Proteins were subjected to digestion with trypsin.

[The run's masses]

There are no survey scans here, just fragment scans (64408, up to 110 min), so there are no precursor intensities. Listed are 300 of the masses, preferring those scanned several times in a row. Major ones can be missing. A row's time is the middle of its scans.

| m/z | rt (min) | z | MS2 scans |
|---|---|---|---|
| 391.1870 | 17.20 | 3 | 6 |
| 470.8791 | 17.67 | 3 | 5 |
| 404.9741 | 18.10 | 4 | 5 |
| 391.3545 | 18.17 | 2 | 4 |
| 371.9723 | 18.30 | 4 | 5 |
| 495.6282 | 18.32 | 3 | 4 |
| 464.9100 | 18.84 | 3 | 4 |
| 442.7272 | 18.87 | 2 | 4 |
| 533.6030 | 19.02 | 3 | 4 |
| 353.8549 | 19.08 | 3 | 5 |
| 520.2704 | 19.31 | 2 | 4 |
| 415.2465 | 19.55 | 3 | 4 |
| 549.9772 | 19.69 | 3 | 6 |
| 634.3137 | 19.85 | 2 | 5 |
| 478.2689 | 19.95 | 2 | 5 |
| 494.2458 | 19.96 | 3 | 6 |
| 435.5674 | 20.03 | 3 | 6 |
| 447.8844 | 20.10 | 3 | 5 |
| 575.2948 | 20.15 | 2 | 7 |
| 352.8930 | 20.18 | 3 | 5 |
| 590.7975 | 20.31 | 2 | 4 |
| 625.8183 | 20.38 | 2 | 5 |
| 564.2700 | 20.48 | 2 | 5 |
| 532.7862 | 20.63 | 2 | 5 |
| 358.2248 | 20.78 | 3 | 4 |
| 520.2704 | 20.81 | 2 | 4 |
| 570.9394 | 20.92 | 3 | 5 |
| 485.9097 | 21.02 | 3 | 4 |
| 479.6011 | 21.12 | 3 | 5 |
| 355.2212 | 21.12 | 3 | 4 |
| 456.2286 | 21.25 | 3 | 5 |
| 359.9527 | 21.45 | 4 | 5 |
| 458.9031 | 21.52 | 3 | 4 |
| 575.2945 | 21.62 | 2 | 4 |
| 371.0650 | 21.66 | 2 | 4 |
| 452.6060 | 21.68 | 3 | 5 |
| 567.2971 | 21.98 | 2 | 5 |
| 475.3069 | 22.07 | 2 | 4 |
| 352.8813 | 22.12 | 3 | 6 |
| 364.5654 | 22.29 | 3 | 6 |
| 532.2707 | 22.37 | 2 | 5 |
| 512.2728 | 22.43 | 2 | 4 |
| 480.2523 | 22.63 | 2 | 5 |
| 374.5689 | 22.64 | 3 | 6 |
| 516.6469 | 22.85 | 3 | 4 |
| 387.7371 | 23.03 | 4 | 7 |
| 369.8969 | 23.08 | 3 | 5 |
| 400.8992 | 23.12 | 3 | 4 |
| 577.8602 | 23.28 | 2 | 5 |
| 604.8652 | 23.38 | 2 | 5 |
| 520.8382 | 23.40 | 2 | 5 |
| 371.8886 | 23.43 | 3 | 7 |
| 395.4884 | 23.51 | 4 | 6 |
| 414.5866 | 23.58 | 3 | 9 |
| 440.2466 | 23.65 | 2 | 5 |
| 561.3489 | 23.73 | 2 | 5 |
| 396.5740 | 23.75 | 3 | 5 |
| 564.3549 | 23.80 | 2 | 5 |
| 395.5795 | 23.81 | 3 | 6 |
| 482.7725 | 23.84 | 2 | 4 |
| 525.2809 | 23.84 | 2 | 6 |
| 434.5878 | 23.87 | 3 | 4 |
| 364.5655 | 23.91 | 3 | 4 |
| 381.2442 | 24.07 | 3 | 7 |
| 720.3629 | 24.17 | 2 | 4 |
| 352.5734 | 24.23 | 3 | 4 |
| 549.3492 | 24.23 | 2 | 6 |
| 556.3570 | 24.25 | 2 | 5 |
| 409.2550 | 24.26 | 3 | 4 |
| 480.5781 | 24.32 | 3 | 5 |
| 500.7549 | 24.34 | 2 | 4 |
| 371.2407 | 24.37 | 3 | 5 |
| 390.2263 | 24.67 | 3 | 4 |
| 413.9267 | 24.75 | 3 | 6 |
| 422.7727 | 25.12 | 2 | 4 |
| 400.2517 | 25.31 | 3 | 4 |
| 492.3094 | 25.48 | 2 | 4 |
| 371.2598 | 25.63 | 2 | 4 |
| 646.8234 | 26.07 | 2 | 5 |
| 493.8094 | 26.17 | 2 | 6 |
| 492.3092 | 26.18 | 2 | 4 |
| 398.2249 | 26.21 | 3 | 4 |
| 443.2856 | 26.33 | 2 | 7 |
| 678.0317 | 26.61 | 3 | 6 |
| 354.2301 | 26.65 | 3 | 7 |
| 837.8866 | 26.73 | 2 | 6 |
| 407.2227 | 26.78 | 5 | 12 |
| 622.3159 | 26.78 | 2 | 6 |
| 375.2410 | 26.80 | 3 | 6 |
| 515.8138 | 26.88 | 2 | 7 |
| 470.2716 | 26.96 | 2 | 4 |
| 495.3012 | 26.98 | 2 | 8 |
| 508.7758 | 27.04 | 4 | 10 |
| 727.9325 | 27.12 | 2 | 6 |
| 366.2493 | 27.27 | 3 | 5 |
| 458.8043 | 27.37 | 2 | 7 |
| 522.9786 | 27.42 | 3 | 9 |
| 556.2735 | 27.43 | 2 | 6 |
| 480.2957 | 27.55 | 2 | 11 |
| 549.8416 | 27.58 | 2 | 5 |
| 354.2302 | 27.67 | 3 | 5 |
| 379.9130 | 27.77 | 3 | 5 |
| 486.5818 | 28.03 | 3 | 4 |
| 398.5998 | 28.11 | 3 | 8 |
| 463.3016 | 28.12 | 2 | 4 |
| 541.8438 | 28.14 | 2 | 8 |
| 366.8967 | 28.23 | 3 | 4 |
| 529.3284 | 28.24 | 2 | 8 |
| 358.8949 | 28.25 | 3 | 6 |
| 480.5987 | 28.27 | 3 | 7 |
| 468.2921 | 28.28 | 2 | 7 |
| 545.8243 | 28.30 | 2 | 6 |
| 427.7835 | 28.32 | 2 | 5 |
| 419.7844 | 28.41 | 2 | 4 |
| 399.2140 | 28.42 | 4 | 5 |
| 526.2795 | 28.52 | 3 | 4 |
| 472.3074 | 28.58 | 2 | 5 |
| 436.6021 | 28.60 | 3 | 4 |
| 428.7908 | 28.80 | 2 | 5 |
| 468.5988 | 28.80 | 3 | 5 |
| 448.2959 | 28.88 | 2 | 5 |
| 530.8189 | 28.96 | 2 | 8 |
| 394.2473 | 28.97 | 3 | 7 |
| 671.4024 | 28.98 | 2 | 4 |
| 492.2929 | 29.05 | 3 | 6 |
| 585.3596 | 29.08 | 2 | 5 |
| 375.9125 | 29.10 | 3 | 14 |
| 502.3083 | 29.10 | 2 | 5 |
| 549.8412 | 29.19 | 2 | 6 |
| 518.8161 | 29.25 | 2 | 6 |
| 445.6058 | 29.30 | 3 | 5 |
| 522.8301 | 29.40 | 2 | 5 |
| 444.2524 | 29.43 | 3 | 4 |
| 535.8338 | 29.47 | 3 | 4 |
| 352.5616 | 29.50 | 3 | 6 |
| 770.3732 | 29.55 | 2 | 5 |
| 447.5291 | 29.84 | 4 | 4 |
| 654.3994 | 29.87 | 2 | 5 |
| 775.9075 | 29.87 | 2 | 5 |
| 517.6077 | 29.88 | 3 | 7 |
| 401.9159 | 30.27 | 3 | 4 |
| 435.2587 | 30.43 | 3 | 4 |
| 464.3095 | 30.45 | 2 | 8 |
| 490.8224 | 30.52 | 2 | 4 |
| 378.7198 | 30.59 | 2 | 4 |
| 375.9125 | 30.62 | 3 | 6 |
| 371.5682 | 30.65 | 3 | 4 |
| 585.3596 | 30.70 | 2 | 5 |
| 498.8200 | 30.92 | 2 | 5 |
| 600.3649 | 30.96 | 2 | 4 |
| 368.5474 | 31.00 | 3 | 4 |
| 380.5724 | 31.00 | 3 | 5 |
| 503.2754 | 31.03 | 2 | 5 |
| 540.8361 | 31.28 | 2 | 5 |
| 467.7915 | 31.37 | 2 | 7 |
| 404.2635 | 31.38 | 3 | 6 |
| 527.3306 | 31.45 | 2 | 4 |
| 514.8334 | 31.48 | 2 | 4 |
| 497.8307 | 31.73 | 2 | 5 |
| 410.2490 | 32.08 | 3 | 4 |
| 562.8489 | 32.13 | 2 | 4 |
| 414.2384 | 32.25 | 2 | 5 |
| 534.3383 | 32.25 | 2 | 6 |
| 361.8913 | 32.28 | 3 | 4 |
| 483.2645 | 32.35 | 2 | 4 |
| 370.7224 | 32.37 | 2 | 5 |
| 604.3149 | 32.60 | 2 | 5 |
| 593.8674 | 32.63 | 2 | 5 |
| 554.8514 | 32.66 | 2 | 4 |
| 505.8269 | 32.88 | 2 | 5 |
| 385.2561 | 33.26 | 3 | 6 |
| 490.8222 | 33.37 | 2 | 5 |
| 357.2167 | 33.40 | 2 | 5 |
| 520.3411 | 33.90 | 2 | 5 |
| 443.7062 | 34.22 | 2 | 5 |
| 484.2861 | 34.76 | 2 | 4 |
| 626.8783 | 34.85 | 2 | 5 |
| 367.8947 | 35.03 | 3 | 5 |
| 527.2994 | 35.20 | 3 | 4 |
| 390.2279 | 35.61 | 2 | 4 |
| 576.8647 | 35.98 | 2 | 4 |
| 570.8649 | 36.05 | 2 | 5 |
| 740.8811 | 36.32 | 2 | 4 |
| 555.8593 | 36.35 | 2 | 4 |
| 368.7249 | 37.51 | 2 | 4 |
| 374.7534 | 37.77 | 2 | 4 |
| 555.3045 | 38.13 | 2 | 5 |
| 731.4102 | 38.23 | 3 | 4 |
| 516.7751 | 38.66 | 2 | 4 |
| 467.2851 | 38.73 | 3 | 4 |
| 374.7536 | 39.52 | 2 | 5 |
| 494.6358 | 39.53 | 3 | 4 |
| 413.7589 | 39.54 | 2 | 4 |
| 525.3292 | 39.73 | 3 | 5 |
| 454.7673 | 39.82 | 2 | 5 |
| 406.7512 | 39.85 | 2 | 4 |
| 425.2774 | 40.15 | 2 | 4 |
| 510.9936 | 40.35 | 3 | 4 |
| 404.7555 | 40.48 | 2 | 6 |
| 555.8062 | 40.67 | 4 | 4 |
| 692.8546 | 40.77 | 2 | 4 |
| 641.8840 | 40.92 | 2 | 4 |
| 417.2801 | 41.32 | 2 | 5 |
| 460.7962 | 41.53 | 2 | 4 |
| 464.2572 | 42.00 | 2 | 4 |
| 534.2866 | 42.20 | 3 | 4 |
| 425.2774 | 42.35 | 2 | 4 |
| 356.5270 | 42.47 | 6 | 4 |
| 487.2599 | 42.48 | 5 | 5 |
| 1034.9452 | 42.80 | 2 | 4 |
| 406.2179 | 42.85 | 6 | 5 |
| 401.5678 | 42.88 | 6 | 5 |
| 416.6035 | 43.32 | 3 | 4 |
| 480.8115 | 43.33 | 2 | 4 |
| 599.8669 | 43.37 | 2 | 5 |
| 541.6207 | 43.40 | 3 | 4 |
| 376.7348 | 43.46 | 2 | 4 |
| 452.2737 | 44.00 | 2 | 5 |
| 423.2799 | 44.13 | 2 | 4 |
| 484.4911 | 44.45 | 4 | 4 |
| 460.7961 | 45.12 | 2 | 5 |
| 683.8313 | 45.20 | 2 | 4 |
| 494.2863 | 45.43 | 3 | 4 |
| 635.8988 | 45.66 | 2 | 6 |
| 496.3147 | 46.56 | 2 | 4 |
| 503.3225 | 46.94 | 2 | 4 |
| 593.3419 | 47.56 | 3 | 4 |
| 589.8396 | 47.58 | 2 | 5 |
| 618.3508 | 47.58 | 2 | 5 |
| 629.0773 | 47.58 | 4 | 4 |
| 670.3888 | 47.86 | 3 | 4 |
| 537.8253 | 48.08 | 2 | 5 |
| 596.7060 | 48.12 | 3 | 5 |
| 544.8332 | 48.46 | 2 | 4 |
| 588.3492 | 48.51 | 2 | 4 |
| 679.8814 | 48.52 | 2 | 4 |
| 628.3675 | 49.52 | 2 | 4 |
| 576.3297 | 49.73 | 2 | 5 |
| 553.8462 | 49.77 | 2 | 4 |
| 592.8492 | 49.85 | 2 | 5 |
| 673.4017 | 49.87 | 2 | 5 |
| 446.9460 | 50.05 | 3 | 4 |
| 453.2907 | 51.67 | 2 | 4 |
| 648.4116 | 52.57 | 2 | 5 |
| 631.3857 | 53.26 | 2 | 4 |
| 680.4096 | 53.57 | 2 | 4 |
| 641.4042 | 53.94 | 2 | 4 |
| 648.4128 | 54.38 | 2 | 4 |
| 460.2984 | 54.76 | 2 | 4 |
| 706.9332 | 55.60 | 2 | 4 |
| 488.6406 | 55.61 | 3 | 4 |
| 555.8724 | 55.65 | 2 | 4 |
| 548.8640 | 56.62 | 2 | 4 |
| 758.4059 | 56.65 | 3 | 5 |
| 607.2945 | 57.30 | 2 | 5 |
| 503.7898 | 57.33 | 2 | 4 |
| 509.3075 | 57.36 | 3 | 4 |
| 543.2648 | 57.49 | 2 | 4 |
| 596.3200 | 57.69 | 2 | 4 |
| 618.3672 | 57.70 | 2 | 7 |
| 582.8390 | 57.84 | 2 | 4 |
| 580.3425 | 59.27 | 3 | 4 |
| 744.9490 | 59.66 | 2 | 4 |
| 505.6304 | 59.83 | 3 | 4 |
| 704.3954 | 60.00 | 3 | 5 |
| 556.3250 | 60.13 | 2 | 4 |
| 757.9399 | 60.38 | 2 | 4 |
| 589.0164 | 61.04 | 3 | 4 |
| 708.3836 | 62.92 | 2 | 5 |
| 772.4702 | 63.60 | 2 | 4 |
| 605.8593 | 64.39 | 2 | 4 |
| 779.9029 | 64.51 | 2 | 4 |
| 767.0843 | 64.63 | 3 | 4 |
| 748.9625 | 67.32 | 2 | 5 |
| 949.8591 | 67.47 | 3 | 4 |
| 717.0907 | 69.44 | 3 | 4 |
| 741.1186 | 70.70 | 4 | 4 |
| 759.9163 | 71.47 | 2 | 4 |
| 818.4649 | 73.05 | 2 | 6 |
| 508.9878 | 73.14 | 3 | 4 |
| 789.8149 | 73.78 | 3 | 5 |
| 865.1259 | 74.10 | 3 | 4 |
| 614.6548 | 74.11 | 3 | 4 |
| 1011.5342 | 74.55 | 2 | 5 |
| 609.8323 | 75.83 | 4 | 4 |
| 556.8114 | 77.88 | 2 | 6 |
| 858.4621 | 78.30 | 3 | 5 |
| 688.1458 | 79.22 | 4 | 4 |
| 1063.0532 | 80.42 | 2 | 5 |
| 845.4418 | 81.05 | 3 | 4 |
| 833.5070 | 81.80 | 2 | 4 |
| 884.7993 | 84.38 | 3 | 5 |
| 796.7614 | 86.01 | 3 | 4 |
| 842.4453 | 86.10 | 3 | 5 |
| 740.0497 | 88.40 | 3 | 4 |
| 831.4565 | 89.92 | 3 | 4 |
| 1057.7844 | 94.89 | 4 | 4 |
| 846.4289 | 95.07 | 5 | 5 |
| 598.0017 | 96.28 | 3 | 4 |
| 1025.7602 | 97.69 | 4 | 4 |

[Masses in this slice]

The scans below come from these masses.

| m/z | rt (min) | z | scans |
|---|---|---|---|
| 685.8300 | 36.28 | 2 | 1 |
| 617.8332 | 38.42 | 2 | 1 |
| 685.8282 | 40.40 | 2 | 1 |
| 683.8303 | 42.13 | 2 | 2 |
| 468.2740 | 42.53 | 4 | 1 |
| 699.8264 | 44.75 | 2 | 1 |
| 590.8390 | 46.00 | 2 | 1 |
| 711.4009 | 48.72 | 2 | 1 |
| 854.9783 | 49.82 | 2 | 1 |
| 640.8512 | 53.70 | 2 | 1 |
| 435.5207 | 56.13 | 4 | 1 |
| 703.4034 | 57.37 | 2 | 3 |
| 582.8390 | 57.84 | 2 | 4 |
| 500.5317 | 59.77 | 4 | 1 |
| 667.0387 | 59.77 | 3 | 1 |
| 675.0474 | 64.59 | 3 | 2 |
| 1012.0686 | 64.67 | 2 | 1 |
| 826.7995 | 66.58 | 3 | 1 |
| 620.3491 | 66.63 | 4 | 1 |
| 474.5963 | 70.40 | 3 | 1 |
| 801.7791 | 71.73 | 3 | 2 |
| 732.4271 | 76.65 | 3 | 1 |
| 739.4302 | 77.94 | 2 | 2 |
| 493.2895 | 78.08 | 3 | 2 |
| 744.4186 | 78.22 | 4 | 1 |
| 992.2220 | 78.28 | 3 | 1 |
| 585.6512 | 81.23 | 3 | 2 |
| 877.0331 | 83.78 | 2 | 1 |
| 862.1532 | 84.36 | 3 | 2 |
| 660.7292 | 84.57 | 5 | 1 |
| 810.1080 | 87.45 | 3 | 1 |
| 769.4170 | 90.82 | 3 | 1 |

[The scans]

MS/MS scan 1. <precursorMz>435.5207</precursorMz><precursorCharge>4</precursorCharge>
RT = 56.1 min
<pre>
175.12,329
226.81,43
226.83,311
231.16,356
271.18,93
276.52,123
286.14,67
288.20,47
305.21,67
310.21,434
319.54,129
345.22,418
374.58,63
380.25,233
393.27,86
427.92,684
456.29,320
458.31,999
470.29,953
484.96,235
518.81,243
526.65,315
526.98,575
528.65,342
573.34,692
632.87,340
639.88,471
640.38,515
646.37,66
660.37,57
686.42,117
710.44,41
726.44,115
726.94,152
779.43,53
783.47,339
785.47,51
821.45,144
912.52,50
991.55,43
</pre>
Peak annotations:
y1	175.12
y2	288.20
y3	345.22
y4	458.31
y5	573.34
y6	686.42
y7	783.47
y8	912.52
y11²⁺	639.88
b1²⁺	231.16
b4³⁺	276.52
b5³⁺	319.54
b8³⁺	427.92
b10²⁺	726.44
y2-NH3	271.18
b5-NH3²⁺	470.29
b6-NH3²⁺	518.81
b8-NH3²⁺	632.87
internal-DLG	286.14
intact tag	305.21
y11²⁺ iso1	640.38
b10²⁺ iso1	726.94
Assignment: (+304.21)-RPIREPIDLGIR, probability 0.65; (+304.21)-RPIREPLDLGIR, probability 0.35
Leucine and isoleucine cannot be told apart here.

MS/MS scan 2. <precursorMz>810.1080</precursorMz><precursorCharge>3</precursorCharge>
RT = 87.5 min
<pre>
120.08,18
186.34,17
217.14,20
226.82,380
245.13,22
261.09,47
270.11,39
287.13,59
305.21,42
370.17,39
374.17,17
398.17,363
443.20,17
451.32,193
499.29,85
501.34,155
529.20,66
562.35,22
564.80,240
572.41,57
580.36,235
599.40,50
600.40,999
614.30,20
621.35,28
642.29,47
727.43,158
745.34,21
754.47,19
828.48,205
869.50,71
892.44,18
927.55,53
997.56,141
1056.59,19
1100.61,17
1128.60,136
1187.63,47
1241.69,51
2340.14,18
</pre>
Peak annotations:
y1	451.32
y2	580.36
y3	727.43
y4	828.48
y5	927.55
y6	1056.59
y7	1187.63
b2	501.34
b3	600.40
b5	754.47
b6	869.50
b7	997.56
b8	1128.60
b9	1241.69
y2-H2O	562.35
a3	572.41
a8	1100.61
internal-MI-CO	217.14
internal-MI	245.13
internal-ME	261.09
internal-PGD	270.11
internal-IME	374.17
internal-PGDQ	398.17
internal-PGDQM	529.20
internal-PGDQMI	642.29
imm F	120.08
intact tag	305.21
Assignment: (+304.21)-PVVPGDQMIMEVTFEK(+304.21), probability 0.99

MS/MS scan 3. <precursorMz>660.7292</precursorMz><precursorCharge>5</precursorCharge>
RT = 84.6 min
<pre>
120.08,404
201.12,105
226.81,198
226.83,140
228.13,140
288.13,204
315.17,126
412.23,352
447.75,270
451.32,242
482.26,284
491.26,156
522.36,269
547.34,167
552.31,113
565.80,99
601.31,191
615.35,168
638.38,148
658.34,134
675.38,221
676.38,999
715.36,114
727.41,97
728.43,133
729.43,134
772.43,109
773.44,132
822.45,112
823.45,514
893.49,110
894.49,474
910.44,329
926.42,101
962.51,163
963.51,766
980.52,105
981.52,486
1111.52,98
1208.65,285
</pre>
Peak annotations:
y7	926.42
b8²⁺	565.80
b9²⁺	601.31
b10²⁺	658.34
imm F	120.08
Assignment: (+304.21)-VHAISC(+57.02)TGANLEEDVFNLVAHNHYER, probability 0.60

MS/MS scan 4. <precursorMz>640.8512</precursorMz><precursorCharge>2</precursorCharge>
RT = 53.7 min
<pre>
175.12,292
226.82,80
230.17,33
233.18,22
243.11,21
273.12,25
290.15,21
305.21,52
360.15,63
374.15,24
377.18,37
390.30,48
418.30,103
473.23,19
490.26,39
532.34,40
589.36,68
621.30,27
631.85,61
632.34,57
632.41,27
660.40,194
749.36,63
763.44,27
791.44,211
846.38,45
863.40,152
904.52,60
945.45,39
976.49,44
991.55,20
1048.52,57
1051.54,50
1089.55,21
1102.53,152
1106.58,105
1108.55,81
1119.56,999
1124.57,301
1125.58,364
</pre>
Peak annotations:
y1	175.12
y2	290.15
y3	377.18
y4	490.26
y5	621.30
y7	749.36
y8	863.40
b1	418.30
b2	532.34
b3	589.36
b4	660.40
b5	791.44
b6	904.52
b7	991.55
b8	1106.58
y2-NH3	273.12
y3-NH3	360.15
y4-NH3	473.23
y8-NH3	846.38
b8-NH3	1089.55
a1	390.30
a4	632.41
a5	763.44
prec-H2O²⁺	631.85
prec-NH3²⁺	632.34
internal-NGA	243.11
internal-NGAM	374.15
intact tag	305.21
Assignment: (+304.21)-LNGAMISDR, probability 0.99

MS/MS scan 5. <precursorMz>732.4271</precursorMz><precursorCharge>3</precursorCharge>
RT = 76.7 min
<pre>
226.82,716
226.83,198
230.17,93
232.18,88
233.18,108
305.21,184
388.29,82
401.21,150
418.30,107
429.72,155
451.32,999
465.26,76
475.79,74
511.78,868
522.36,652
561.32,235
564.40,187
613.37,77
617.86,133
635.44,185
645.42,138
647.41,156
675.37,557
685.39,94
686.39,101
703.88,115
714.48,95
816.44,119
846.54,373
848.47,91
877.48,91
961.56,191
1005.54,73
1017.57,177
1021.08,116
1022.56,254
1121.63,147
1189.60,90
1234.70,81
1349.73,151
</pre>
Peak annotations:
y1	451.32
y2	564.40
y3	635.44
y6	846.54
y7	961.56
b6	1022.56
b6²⁺	511.78
b7	1121.63
b7²⁺	561.32
b8	1234.70
b8²⁺	617.86
b9	1349.73
b9²⁺	675.37
b10²⁺	703.88
b13²⁺	816.44
y4-H2O	714.48
b6-NH3	1005.54
intact tag	305.21
Assignment: (+304.21)-DRLAFDVIN(+0.98)GGPALK(+304.21), probability 0.99

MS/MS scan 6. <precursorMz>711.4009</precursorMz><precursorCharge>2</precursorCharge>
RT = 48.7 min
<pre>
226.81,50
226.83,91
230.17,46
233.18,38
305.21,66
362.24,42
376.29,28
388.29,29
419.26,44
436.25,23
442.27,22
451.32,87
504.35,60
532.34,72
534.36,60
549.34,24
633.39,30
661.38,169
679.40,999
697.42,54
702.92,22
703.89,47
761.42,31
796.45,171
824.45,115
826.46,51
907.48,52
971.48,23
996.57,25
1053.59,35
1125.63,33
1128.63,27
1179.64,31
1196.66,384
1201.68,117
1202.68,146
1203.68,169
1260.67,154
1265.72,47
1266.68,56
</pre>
Peak annotations:
y1	451.32
y3	761.42
b1	362.24
b2	419.26
b3	532.34
b4	661.38
b5	824.45
b6	971.48
y2-CH4SO	534.36
y3-CH4SO	697.42
y4-CH4SO	826.46
y6-CH4SO	996.57
b6-CH4SO	907.48
a3	504.35
a4	633.39
a5	796.45
prec-CH4SO²⁺	679.40
intact tag	305.21
Assignment: (+304.21)-GGIEYM(+15.99)K(+304.21), probability 0.99

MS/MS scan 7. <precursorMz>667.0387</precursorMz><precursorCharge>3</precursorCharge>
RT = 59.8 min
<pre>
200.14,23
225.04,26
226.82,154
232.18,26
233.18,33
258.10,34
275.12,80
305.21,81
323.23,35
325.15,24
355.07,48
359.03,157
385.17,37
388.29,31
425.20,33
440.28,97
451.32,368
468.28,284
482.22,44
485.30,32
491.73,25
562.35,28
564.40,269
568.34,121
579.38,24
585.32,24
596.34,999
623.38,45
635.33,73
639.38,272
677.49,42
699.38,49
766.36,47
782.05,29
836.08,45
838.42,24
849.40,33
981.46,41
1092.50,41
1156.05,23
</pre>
Peak annotations:
y1	451.32
y2	564.40
y3	677.49
b2	275.12
b6	766.36
b8	981.46
b3-H2O	385.17
b5-H2O²⁺	325.15
b7-H2O	849.40
b7-H2O²⁺	425.20
b8-H2O²⁺	482.22
intact tag	305.21
Assignment: HHQTYVTNLNNLIK(+304.21), probability 0.90

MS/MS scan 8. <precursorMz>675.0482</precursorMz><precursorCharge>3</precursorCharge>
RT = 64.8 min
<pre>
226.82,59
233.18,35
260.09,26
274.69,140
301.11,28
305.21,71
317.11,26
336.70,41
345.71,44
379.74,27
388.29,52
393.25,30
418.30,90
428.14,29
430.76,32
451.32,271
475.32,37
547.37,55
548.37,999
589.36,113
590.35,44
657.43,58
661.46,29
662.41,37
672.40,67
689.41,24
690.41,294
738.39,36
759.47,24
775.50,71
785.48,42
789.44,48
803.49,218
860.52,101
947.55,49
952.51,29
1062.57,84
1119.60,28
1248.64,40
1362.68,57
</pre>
Peak annotations:
y1	451.32
y2	548.37
y2²⁺	274.69
y3	661.46
y4	775.50
b1	418.30
b2	475.32
b3	589.36
b4	690.41
b5	803.49
b6	860.52
b7	947.55
b8	1062.57
b9	1119.60
b10	1248.64
b11	1362.68
y4-NH3²⁺	379.74
b4-H2O	672.40
b5-H2O	785.48
a4	662.41
internal-GSD	260.09
internal-GEN	301.11
internal-GSDG	317.11
intact tag	305.21
Assignment: (+304.21)-LGNTLGSDGENLPK(+304.21), probability 0.99

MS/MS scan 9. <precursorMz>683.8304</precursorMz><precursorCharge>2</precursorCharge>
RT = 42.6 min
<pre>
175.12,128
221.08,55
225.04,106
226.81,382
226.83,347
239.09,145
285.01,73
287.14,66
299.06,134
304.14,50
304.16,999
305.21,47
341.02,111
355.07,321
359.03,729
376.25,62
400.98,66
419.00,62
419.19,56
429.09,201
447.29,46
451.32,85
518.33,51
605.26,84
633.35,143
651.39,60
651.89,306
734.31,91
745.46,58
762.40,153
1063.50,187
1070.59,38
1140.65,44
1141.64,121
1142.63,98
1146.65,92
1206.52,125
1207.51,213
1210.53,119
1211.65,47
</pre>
Peak annotations:
y1	175.12
y2	304.16
y3	419.19
y4	605.26
y5	734.31
b1	376.25
b2	447.29
b3	518.33
b4	633.35
b5	762.40
b7	1063.50
y2-NH3	287.14
intact tag	305.21
Assignment: (+304.21)-AAADEWDER, probability 0.99

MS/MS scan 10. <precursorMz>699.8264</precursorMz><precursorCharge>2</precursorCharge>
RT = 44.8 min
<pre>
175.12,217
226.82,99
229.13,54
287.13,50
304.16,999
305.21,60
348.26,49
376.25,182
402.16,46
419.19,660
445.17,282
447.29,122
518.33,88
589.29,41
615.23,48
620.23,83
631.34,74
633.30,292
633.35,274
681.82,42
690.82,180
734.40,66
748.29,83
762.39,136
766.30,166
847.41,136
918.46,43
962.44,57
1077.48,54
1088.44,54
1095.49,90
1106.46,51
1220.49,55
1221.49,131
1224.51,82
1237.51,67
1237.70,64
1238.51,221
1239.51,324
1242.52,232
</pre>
Compared with scan 9, the neutral mass is about 31.99 Da heavier. Recurring here: scan 9's b1, b2, b3, b4, b5, y1, y2 and y3. Shifted by that mass: scan 9's b7 to 1095.49, y5 to 766.30.
Peak annotations:
y1	175.12
y2	304.16
y3	419.19
y5	766.30
b1	376.25
b2	447.29
b3	518.33
b4	633.35
b5	762.39
b7	1095.49
y2-NH3	287.13
y3-NH3	402.16
y4-NH3	620.23
y5-H2O	748.29
b7-H2O	1077.48
a1	348.26
a5	734.40
prec-H2O²⁺	690.82
intact tag	305.21
Assignment: (+304.21)-AAADEW(+31.99)DER, probability 0.90

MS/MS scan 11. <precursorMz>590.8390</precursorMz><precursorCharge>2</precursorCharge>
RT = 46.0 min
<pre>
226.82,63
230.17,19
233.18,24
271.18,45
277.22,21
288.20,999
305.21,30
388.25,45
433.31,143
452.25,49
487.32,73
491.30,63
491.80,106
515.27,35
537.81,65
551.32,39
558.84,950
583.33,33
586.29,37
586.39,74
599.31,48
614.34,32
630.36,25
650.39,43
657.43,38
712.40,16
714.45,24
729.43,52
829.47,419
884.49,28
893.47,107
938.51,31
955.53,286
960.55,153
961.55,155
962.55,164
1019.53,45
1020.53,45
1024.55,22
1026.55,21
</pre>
Peak annotations:
y2	288.20
y6	630.36
y7	729.43
b1	452.25
b2	551.32
b3	650.39
b6	893.47
y2-NH3	271.18
y7-NH3	712.40
b2-CH4SO	487.32
b3-CH4SO	586.39
b4-CH4SO	657.43
b5-CH4SO	714.45
b6-CH4SO	829.47
prec-CH4SO²⁺	558.84
intact tag	305.21
Assignment: (+304.21)-M(+15.99)VVAGDLR, probability 0.95

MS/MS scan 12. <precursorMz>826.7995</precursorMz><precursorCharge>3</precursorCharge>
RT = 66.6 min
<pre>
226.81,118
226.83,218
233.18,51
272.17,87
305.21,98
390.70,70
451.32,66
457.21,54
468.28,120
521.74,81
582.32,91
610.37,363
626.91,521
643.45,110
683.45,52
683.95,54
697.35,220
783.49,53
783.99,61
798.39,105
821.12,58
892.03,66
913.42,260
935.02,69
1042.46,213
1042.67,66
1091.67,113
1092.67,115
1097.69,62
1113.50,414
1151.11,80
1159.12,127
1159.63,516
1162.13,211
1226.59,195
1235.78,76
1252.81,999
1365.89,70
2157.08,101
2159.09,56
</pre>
Peak annotations:
y2	272.17
y5	610.37
y6	1042.67
y8	1252.81
y8²⁺	626.91
y9	1365.89
y9²⁺	683.45
y11²⁺	783.49
b1	468.28
b2	582.32
b3	697.35
b4	798.39
b5	913.42
b6	1042.46
b7	1113.50
b8	1226.59
b11²⁺	935.02
y8-NH3	1235.78
prec-NH3³⁺	821.12
internal-PLK(+304.21)	643.45
intact tag	305.21
y9²⁺ iso1	683.95
y11²⁺ iso1	783.99
Assignment: (+304.21)-YNDTDEAIPLK(+304.21)PIQPR, probability 0.99

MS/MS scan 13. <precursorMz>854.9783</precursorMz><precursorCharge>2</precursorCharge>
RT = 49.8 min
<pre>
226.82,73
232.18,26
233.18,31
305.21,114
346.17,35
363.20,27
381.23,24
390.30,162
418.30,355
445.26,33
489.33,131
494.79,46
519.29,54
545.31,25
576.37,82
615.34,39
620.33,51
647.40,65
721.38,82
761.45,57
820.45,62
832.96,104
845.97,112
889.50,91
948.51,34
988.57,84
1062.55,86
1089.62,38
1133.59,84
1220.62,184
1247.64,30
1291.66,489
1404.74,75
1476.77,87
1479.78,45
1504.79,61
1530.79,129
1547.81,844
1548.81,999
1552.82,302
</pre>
Peak annotations:
y3	363.20
y5	519.29
y6	620.33
y7	721.38
y8	820.45
y9	948.51
y10	1062.55
y11	1133.59
y12	1220.62
y13	1291.66
b1	418.30
b2	489.33
b3	576.37
b4	647.40
b5	761.45
b6	889.50
b7	988.57
b8	1089.62
y3-NH3	346.17
a1	390.30
prec-H2O²⁺	845.97
intact tag	305.21
Assignment: (+304.21)-IASANQVTTGVTSR, probability 0.99

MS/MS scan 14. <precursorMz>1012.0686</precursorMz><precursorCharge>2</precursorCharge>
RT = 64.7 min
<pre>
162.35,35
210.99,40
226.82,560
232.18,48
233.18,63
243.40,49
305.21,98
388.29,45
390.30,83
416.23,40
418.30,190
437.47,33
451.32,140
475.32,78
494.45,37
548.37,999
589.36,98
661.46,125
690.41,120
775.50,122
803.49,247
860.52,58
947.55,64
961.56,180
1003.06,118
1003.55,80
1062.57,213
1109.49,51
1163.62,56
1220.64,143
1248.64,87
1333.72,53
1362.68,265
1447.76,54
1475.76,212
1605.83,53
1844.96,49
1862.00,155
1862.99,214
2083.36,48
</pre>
Same neutral mass as scan 8, at another charge and at about the same time. Recurring here: that scan's b7, b8, b10, b11, y1, y2, y3 and y4.
Peak annotations:
y1	451.32
y2	548.37
y3	661.46
y4	775.50
y6	961.56
y8	1163.62
y9	1220.64
y10	1333.72
y13	1605.83
b1	418.30
b2	475.32
b3	589.36
b4	690.41
b5	803.49
b6	860.52
b7	947.55
b8	1062.57
b10	1248.64
b11	1362.68
b12	1475.76
a1	390.30
a12	1447.76
prec-H2O²⁺	1003.06
prec-NH3²⁺	1003.55
intact tag	305.21
Assignment: (+304.21)-LGNTLGSDGENLPK(+304.21), probability 0.99

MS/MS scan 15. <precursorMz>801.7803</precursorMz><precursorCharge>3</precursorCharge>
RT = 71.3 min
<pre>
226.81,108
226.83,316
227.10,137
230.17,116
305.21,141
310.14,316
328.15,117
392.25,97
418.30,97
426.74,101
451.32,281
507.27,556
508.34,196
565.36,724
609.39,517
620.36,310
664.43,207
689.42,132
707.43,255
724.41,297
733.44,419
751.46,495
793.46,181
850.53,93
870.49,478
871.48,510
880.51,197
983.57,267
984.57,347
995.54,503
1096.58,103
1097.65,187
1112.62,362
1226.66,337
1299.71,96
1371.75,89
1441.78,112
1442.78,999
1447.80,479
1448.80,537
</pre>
Peak annotations:
y1	451.32
y2	565.36
y3	664.43
y4	751.46
y5	850.53
b1	418.30
b4	707.43
b5	870.49
b6	983.57
b7	1112.62
b8	1226.66
b4-H2O	689.42
internal-PET-H2O	310.14
internal-PET	328.15
intact tag	305.21
Assignment: (+304.21)-LTSTYLENPETVSVNK(+304.21), probability 0.99
Apparently also in the isolation window: (+304.21)-SDILFDTGK(+304.21), 2+, precursor 802.47. Ions: b2 507.27, y2 508.34, y3 609.39, b3 620.36, y4 724.41, b4 733.44, y5 871.48, b5 880.51, y6 984.57, b6 995.54, b7 1096.58, y7 1097.65

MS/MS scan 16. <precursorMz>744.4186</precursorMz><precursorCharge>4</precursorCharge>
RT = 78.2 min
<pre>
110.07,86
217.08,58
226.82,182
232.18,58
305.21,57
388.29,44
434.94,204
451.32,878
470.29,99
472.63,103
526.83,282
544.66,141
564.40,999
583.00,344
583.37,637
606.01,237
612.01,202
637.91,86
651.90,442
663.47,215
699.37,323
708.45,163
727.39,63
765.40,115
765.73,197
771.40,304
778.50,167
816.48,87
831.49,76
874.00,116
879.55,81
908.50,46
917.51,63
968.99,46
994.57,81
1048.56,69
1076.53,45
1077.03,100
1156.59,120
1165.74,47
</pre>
Peak annotations:
y1	451.32
y2	564.40
y3	663.47
y4	778.50
y5	879.55
y6	994.57
b3²⁺	470.29
b4²⁺	526.83
b5	1165.74
b5²⁺	583.37
b6²⁺	651.90
b6³⁺	434.94
b7²⁺	708.45
b7³⁺	472.63
b9²⁺	816.48
b9³⁺	544.66
b10²⁺	874.00
b10³⁺	583.00
b11²⁺	917.51
b11³⁺	612.01
b13²⁺	1048.56
b13³⁺	699.37
b15²⁺	1156.59
b15³⁺	771.40
b11-H2O²⁺	908.50
internal-TD	217.08
imm H	110.07
intact tag	305.21
Assignment: (+304.21)-SDK(+304.21)IIHLTDDSFDTDVLK(+304.21), probability 0.99

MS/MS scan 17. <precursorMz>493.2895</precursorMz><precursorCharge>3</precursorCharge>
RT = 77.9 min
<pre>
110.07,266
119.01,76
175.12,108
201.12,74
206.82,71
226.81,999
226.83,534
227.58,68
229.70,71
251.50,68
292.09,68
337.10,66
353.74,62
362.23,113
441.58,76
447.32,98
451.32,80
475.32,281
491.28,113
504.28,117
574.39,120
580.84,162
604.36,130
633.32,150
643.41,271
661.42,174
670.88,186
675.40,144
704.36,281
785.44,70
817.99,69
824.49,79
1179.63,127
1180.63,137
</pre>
Peak annotations:
y1	175.12
y4	504.28
y5	633.32
y6	704.36
b1	362.23
b2	475.32
b3	574.39
b4	661.42
b4-H2O	643.41
a2	447.32
Assignment: (+304.21)-GIVSIAELTDR, probability 0.99

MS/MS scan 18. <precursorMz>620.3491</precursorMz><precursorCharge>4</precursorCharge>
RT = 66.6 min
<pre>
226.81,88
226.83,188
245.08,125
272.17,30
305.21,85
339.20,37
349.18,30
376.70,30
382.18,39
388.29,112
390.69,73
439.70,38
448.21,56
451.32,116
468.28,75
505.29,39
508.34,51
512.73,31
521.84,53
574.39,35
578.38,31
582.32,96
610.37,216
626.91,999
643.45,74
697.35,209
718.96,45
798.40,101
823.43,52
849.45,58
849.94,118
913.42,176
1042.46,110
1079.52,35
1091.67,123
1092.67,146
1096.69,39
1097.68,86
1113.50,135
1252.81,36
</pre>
Same neutral mass as scan 12, at another charge and at about the same time. The peaks in common include scan 12's b4, b5, b6, b7, y2, y5, y8 and y8²⁺.
Peak annotations:
y2	272.17
y5	610.37
y6²⁺	521.84
y7²⁺	578.38
y8	1252.81
y8²⁺	626.91
y10²⁺	718.96
b1	468.28
b2	582.32
b3	697.35
b4	798.40
b5	913.42
b6	1042.46
b7	1113.50
internal-DE	245.08
internal-PIQ	339.20
internal-PLK(+304.21)	643.45
intact tag	305.21
Assignment: (+304.21)-YNDTDEAIPLK(+304.21)PIQPR, probability 0.99

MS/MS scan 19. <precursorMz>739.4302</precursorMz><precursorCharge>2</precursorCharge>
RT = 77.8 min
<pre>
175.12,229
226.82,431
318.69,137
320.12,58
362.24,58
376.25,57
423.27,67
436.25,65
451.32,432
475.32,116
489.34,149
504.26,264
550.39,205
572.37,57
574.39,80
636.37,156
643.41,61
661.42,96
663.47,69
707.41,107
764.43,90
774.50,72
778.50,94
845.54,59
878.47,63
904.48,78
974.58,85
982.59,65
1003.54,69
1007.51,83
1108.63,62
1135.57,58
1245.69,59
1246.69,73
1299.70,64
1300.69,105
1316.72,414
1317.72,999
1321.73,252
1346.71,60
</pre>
Same neutral mass as scan 17, at another charge and at about the same time. The peaks in common include that scan's b1, b2, b3, b4 and y1.
Peak annotations:
y1	175.12
y8	904.48
y9	1003.54
b1	362.24
b2	475.32
b3	574.39
b4	661.42
b5	774.50
b6	845.54
b7	974.58
b4-H2O	643.41
Assignment: (+304.21)-GIVSIAELTDR, probability 0.99
Apparently also in the isolation window: (+304.21)-ALM(+15.99)AGNEQVGFDLVK(+304.21), 3+, precursor 739.41. Ions: y1 451.32, b2 489.34, y2 550.39, b3 636.37, y3 663.47, b4 707.41, b5 764.43, y4 778.50, b6 878.47, y6 982.59, b8 1135.57

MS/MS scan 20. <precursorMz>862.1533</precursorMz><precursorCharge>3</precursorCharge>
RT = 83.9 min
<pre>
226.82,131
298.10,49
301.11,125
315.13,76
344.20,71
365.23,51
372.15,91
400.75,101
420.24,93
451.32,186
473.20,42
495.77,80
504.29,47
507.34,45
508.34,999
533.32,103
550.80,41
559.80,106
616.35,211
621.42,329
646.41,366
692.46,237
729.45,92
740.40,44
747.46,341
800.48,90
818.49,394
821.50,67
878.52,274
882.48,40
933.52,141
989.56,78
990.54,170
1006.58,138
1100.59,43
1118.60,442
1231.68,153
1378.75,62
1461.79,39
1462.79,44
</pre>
Peak annotations: nothing assigned
Assignment: unidentified

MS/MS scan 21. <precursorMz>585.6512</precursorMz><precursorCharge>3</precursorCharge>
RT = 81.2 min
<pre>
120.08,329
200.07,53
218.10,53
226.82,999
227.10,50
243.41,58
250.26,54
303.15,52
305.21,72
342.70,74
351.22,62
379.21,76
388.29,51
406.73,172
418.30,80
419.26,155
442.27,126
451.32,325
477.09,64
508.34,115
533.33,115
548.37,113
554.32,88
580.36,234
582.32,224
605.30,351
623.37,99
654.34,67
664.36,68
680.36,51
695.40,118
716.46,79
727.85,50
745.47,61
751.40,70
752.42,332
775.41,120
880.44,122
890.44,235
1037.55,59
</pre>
Peak annotations:
y3	379.21
y5	605.30
y5²⁺	303.15
y7	775.41
y8	890.44
b1	419.26
b2	582.32
b3	695.40
b4	752.42
b7	1037.55
a2	554.32
imm F	120.08
intact tag	305.21
Assignment: (+304.21)-NYLGIDGIPEFGR, probability 0.99

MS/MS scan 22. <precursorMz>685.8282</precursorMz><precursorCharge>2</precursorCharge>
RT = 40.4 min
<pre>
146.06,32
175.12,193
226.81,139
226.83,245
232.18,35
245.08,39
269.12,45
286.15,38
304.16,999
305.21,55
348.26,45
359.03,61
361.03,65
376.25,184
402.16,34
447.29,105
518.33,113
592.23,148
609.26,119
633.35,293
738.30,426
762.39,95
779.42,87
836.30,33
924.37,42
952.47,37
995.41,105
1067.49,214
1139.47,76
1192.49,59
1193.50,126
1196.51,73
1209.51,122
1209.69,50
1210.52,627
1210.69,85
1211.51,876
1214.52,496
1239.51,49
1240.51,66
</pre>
Against scan 9, this peptide measures about 4.00 Da heavier. Shared peaks include that scan's b1, b2, b3, b4, b5, y1 and y2. Shifted by that mass: scan 9's b7 to 1067.49, y4 to 609.26, y5 to 738.30.
Peak annotations:
y1	175.12
y2	304.16
y4	609.26
y5	738.30
y7	924.37
y8	995.41
b1	376.25
b2	447.29
b3	518.33
b4	633.35
b5	762.39
b6	952.47
b7	1067.49
y2-H2O	286.15
y3-NH3	402.16
y4-NH3	592.23
y6-NH3	836.30
a1	348.26
internal-DE	245.08
intact tag	305.21
Assignment: (+304.21)-AAADEW(+3.99)DER, probability 0.90

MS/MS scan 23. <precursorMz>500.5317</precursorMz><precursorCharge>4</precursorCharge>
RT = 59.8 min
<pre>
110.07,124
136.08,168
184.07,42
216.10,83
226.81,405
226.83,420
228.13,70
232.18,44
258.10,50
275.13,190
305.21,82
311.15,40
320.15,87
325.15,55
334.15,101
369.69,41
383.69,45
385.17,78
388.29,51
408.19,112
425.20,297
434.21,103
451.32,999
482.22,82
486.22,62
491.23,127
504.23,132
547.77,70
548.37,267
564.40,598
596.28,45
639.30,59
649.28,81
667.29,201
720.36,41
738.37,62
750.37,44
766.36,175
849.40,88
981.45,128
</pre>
Same neutral mass as scan 7, in a different charge state and at about the same time. Recurring here: that scan's b2, b6, b8, y1 and y2.
Peak annotations:
y1	451.32
y2	564.40
b2	275.13
b4	504.23
b5	667.29
b5²⁺	334.15
b6	766.36
b6²⁺	383.69
b7²⁺	434.21
b8	981.45
b8²⁺	491.23
b9²⁺	547.77
b3-H2O	385.17
b4-H2O	486.22
b5-H2O	649.28
b7-H2O	849.40
b7-H2O²⁺	425.20
b8-H2O²⁺	482.22
b10-NH3²⁺	596.28
a5	639.30
a6	738.37
internal-TN	216.10
internal-NL	228.13
imm H	110.07
imm Y	136.08
intact tag	305.21
Assignment: HHQTYVTNLNNLIK(+304.21), probability 0.99

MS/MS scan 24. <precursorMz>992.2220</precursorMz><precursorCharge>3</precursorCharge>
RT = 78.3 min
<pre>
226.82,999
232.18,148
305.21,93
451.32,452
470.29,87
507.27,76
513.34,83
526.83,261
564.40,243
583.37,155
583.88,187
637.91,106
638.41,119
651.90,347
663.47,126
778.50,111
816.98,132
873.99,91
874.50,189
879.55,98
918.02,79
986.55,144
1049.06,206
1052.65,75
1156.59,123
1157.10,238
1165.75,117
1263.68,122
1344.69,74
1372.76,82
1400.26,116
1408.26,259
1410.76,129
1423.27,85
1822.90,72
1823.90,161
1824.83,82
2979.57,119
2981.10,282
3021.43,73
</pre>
The same neutral mass as scan 16, in a different charge state and at about the same time. Shared peaks include that scan's b6²⁺, b10²⁺, b15²⁺, y1, y2, y3, y4 and y5.
Peak annotations:
y1	451.32
y2	564.40
y3	663.47
y4	778.50
y5	879.55
b2	507.27
b3²⁺	470.29
b4	1052.65
b4²⁺	526.83
b5	1165.75
b5²⁺	583.37
b6²⁺	651.90
b10²⁺	873.99
b15²⁺	1156.59
prec-NH3³⁺	986.55
intact tag	305.21
b5²⁺ iso1	583.88
b10²⁺ iso1	874.50
b15²⁺ iso1	1157.10
Assignment: (+304.21)-SDK(+304.21)IIHLTDDSFDTDVLK(+304.21), probability 0.99

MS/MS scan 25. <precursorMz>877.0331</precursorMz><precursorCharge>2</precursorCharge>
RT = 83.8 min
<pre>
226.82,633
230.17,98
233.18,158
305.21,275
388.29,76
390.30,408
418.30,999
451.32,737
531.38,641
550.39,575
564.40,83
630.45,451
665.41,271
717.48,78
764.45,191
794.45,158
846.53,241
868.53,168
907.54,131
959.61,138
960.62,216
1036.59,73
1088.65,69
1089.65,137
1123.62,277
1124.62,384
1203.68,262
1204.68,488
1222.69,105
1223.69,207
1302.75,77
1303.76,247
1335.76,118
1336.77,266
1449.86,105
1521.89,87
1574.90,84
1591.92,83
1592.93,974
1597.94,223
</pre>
Peak annotations:
y1	451.32
y2	550.39
y3	665.41
y4	794.45
y5	907.54
y6	1036.59
y7	1123.62
y8	1222.69
y9	1335.76
b1	418.30
b2	531.38
b3	630.45
b4	717.48
b5	846.53
b6	959.61
b7	1088.65
b8	1203.68
b9	1302.75
y8-H2O	1204.68
a1	390.30
intact tag	305.21
y7 iso1	1124.62
Assignment: (+304.21)-IIVSELEDVK(+304.21), probability 0.99

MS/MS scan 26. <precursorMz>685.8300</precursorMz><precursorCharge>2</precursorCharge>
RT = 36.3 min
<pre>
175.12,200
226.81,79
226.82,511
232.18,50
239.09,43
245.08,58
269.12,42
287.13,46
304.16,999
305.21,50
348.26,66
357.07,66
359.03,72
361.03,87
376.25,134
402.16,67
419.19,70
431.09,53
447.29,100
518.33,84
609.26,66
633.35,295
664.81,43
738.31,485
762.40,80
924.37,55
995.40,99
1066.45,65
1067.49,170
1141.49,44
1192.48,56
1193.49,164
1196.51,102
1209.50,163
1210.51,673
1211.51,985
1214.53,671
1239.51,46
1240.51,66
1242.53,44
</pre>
The same precursor as scan 22, but 4 min earlier. The peaks in common include that scan's b5, b7, y1, y2, y4, y5, y7 and y8.
Peak annotations:
y1	175.12
y2	304.16
y3	419.19
y4	609.26
y5	738.31
y7	924.37
y8	995.40
b1	376.25
b2	447.29
b3	518.33
b4	633.35
b5	762.40
b7	1067.49
y2-NH3	287.13
y3-NH3	402.16
a1	348.26
internal-DE	245.08
intact tag	305.21
Assignment: (+304.21)-AAADEW(+3.99)DER, probability 0.90

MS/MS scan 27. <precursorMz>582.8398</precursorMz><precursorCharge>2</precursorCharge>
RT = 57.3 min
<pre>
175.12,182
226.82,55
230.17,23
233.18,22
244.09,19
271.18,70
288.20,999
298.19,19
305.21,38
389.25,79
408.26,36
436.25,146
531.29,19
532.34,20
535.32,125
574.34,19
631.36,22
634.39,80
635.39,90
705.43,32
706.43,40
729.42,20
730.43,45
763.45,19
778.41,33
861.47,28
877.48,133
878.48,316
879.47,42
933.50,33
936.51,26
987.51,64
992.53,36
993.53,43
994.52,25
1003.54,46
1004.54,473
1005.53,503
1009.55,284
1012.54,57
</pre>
Compared with scan 11, the neutral mass is about 16.00 Da lighter. The peaks in common include that scan's y2 and y7. Shifted by that mass: scan 11's b1 to 436.25, b2 to 535.32, b3 to 634.39, b6 to 877.48.
Peak annotations:
y1	175.12
y2	288.20
y5	531.29
y7	729.42
b1	436.25
b2	535.32
b3	634.39
b4	705.43
b6	877.48
y2-NH3	271.18
a1	408.26
internal-AGD	244.09
intact tag	305.21
Assignment: (+304.21)-MVVAGDLR, probability 0.99

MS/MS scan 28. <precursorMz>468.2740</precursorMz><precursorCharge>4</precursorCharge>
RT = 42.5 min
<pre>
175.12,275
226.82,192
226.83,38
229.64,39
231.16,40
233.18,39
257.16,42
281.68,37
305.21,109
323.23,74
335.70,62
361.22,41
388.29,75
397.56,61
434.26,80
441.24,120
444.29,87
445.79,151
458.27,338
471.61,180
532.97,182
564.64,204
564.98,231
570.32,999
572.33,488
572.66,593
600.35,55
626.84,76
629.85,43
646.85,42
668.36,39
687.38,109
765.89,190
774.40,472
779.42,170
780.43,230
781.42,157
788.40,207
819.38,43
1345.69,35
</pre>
Peak annotations:
y1	175.12
y3	361.22
y4	458.27
y4²⁺	229.64
y5²⁺	445.79
b1²⁺	231.16
b6³⁺	471.61
b8³⁺	532.97
y2-NH3	257.16
y4-NH3	441.24
b3-NH3	687.38
intact tag	305.21
Assignment: (+304.21)-RENFEK(+304.21)PSVR, probability 0.99

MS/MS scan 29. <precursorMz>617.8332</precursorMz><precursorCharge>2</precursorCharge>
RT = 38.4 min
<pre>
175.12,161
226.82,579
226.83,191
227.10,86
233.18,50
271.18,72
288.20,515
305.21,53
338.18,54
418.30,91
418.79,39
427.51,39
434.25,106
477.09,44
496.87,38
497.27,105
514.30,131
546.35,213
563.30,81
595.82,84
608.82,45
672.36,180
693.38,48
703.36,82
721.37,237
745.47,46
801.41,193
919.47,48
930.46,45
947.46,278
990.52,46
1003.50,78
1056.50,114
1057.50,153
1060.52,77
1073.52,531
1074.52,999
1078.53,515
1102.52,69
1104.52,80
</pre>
Peak annotations:
y1	175.12
y2	288.20
y4	514.30
y6	672.36
y7	801.41
b1	434.25
b2	563.30
b4	721.37
b6	947.46
y2-NH3	271.18
y4-NH3	497.27
b4-H2O	703.36
a4	693.38
a6	919.47
prec-H2O²⁺	608.82
intact tag	305.21
Assignment: (+304.21)-EQ(+0.98)GTPEIR, probability 0.99

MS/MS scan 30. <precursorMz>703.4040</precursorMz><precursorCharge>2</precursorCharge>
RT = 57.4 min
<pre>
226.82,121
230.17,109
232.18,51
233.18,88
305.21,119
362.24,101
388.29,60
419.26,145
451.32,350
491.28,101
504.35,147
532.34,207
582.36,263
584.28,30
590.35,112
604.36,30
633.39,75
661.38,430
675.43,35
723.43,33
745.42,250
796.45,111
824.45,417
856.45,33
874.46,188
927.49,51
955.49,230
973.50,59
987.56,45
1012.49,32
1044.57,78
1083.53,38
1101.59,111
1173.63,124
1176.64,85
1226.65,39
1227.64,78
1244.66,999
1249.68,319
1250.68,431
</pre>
Against scan 6, this peptide measures about 15.99 Da lighter. The peaks in common include that scan's b1, b2, b3, b4, b5 and y1. Shifted by that mass: that scan's b6 to 955.49, y3 to 745.42.
Peak annotations:
y1	451.32
y2	582.36
y3	745.42
y4	874.46
y5	987.56
y6	1044.57
b1	362.24
b2	419.26
b3	532.34
b4	661.38
b5	824.45
b6	955.49
y4-H2O	856.45
a3	504.35
a4	633.39
a5	796.45
a6	927.49
intact tag	305.21
Assignment: (+304.21)-GGIEYMK(+304.21), probability 0.99

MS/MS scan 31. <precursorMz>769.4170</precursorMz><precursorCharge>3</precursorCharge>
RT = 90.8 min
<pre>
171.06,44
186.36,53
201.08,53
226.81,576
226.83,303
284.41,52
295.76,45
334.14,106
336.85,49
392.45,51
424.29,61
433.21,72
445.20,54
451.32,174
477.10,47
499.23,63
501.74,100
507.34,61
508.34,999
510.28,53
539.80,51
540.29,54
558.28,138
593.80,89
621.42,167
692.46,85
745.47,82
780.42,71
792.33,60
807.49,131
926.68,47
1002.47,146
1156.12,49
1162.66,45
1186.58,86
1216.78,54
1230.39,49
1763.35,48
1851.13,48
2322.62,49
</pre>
Peak annotations:
y1	451.32
y2	508.34
y3	621.42
y4	692.46
y5	807.49
b3	334.14
b4	433.21
b8	792.33
b10	1002.47
b12	1186.58
internal-AE	201.08
Assignment: FADVAC(+57.02)AGPLLAAELDALGK(+304.21), probability 0.99

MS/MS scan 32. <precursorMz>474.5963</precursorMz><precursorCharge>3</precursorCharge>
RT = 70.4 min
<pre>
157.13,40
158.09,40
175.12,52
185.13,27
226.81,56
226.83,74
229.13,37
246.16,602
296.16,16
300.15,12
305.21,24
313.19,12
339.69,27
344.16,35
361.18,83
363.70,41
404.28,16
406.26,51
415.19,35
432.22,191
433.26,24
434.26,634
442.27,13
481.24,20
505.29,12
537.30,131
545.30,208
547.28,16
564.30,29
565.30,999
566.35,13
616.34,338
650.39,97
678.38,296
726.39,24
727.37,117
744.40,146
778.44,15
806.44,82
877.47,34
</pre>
Peak annotations:
y1	175.12
y2	246.16
y3	361.18
y4	432.22
y5	545.30
y6	616.34
y7	744.40
b1	434.26
b2	565.30
b3	678.38
b4	806.44
b5	877.47
y1-NH3	158.09
y2-NH3	229.13
y3-NH3	344.16
y4-NH3	415.19
y7-H2O	726.39
y7-NH3	727.37
y7-H2O²⁺	363.70
b2-H2O	547.28
a1	406.26
a2	537.30
a3	650.39
a4	778.44
internal-AL-CO	157.13
internal-AL	185.13
internal-LAD	300.15
internal-IQA	313.19
intact tag	305.21
Assignment: (+304.21)-EMIQALADAR, probability 0.99

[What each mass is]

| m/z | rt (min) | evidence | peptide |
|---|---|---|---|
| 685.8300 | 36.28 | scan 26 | (+304.21)-AAADEW(+3.99)DER |
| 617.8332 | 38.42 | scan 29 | (+304.21)-EQ(+0.98)GTPEIR |
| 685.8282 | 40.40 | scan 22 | (+304.21)-AAADEW(+3.99)DER |
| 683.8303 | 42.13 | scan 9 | (+304.21)-AAADEWDER |
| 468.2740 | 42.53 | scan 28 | (+304.21)-RENFEK(+304.21)PSVR |
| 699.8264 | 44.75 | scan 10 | (+304.21)-AAADEW(+31.99)DER |
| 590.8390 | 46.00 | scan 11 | (+304.21)-M(+15.99)VVAGDLR |
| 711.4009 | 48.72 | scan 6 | (+304.21)-GGIEYM(+15.99)K(+304.21) |
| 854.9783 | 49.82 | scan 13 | (+304.21)-IASANQVTTGVTSR |
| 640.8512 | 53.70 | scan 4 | (+304.21)-LNGAMISDR |
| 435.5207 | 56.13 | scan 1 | (+304.21)-RPIREPIDLGIR (I or L uncertain) |
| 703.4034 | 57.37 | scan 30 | (+304.21)-GGIEYMK(+304.21) |
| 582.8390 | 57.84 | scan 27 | (+304.21)-MVVAGDLR |
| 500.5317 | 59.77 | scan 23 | HHQTYVTNLNNLIK(+304.21) |
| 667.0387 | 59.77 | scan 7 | HHQTYVTNLNNLIK(+304.21) |
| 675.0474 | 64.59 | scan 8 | (+304.21)-LGNTLGSDGENLPK(+304.21) |
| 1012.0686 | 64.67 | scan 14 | (+304.21)-LGNTLGSDGENLPK(+304.21) |
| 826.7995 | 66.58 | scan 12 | (+304.21)-YNDTDEAIPLK(+304.21)PIQPR |
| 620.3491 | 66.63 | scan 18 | (+304.21)-YNDTDEAIPLK(+304.21)PIQPR |
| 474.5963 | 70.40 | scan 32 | (+304.21)-EMIQALADAR |
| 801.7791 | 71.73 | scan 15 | (+304.21)-LTSTYLENPETVSVNK(+304.21) |
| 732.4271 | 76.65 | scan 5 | (+304.21)-DRLAFDVIN(+0.98)GGPALK(+304.21) |
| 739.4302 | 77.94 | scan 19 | (+304.21)-GIVSIAELTDR |
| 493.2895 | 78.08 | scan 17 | (+304.21)-GIVSIAELTDR |
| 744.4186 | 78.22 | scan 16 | (+304.21)-SDK(+304.21)IIHLTDDSFDTDVLK(+304.21) |
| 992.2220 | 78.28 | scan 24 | (+304.21)-SDK(+304.21)IIHLTDDSFDTDVLK(+304.21) |
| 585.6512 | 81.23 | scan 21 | (+304.21)-NYLGIDGIPEFGR |
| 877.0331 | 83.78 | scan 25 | (+304.21)-IIVSELEDVK(+304.21) |
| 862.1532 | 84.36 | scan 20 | unassigned |
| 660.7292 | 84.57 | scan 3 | (+304.21)-VHAISC(+57.02)TGANLEEDVFNLVAHNHYER (uncertain) |
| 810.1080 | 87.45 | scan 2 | (+304.21)-PVVPGDQMIMEVTFEK(+304.21) |
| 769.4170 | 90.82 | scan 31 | FADVAC(+57.02)AGPLLAAELDALGK(+304.21) |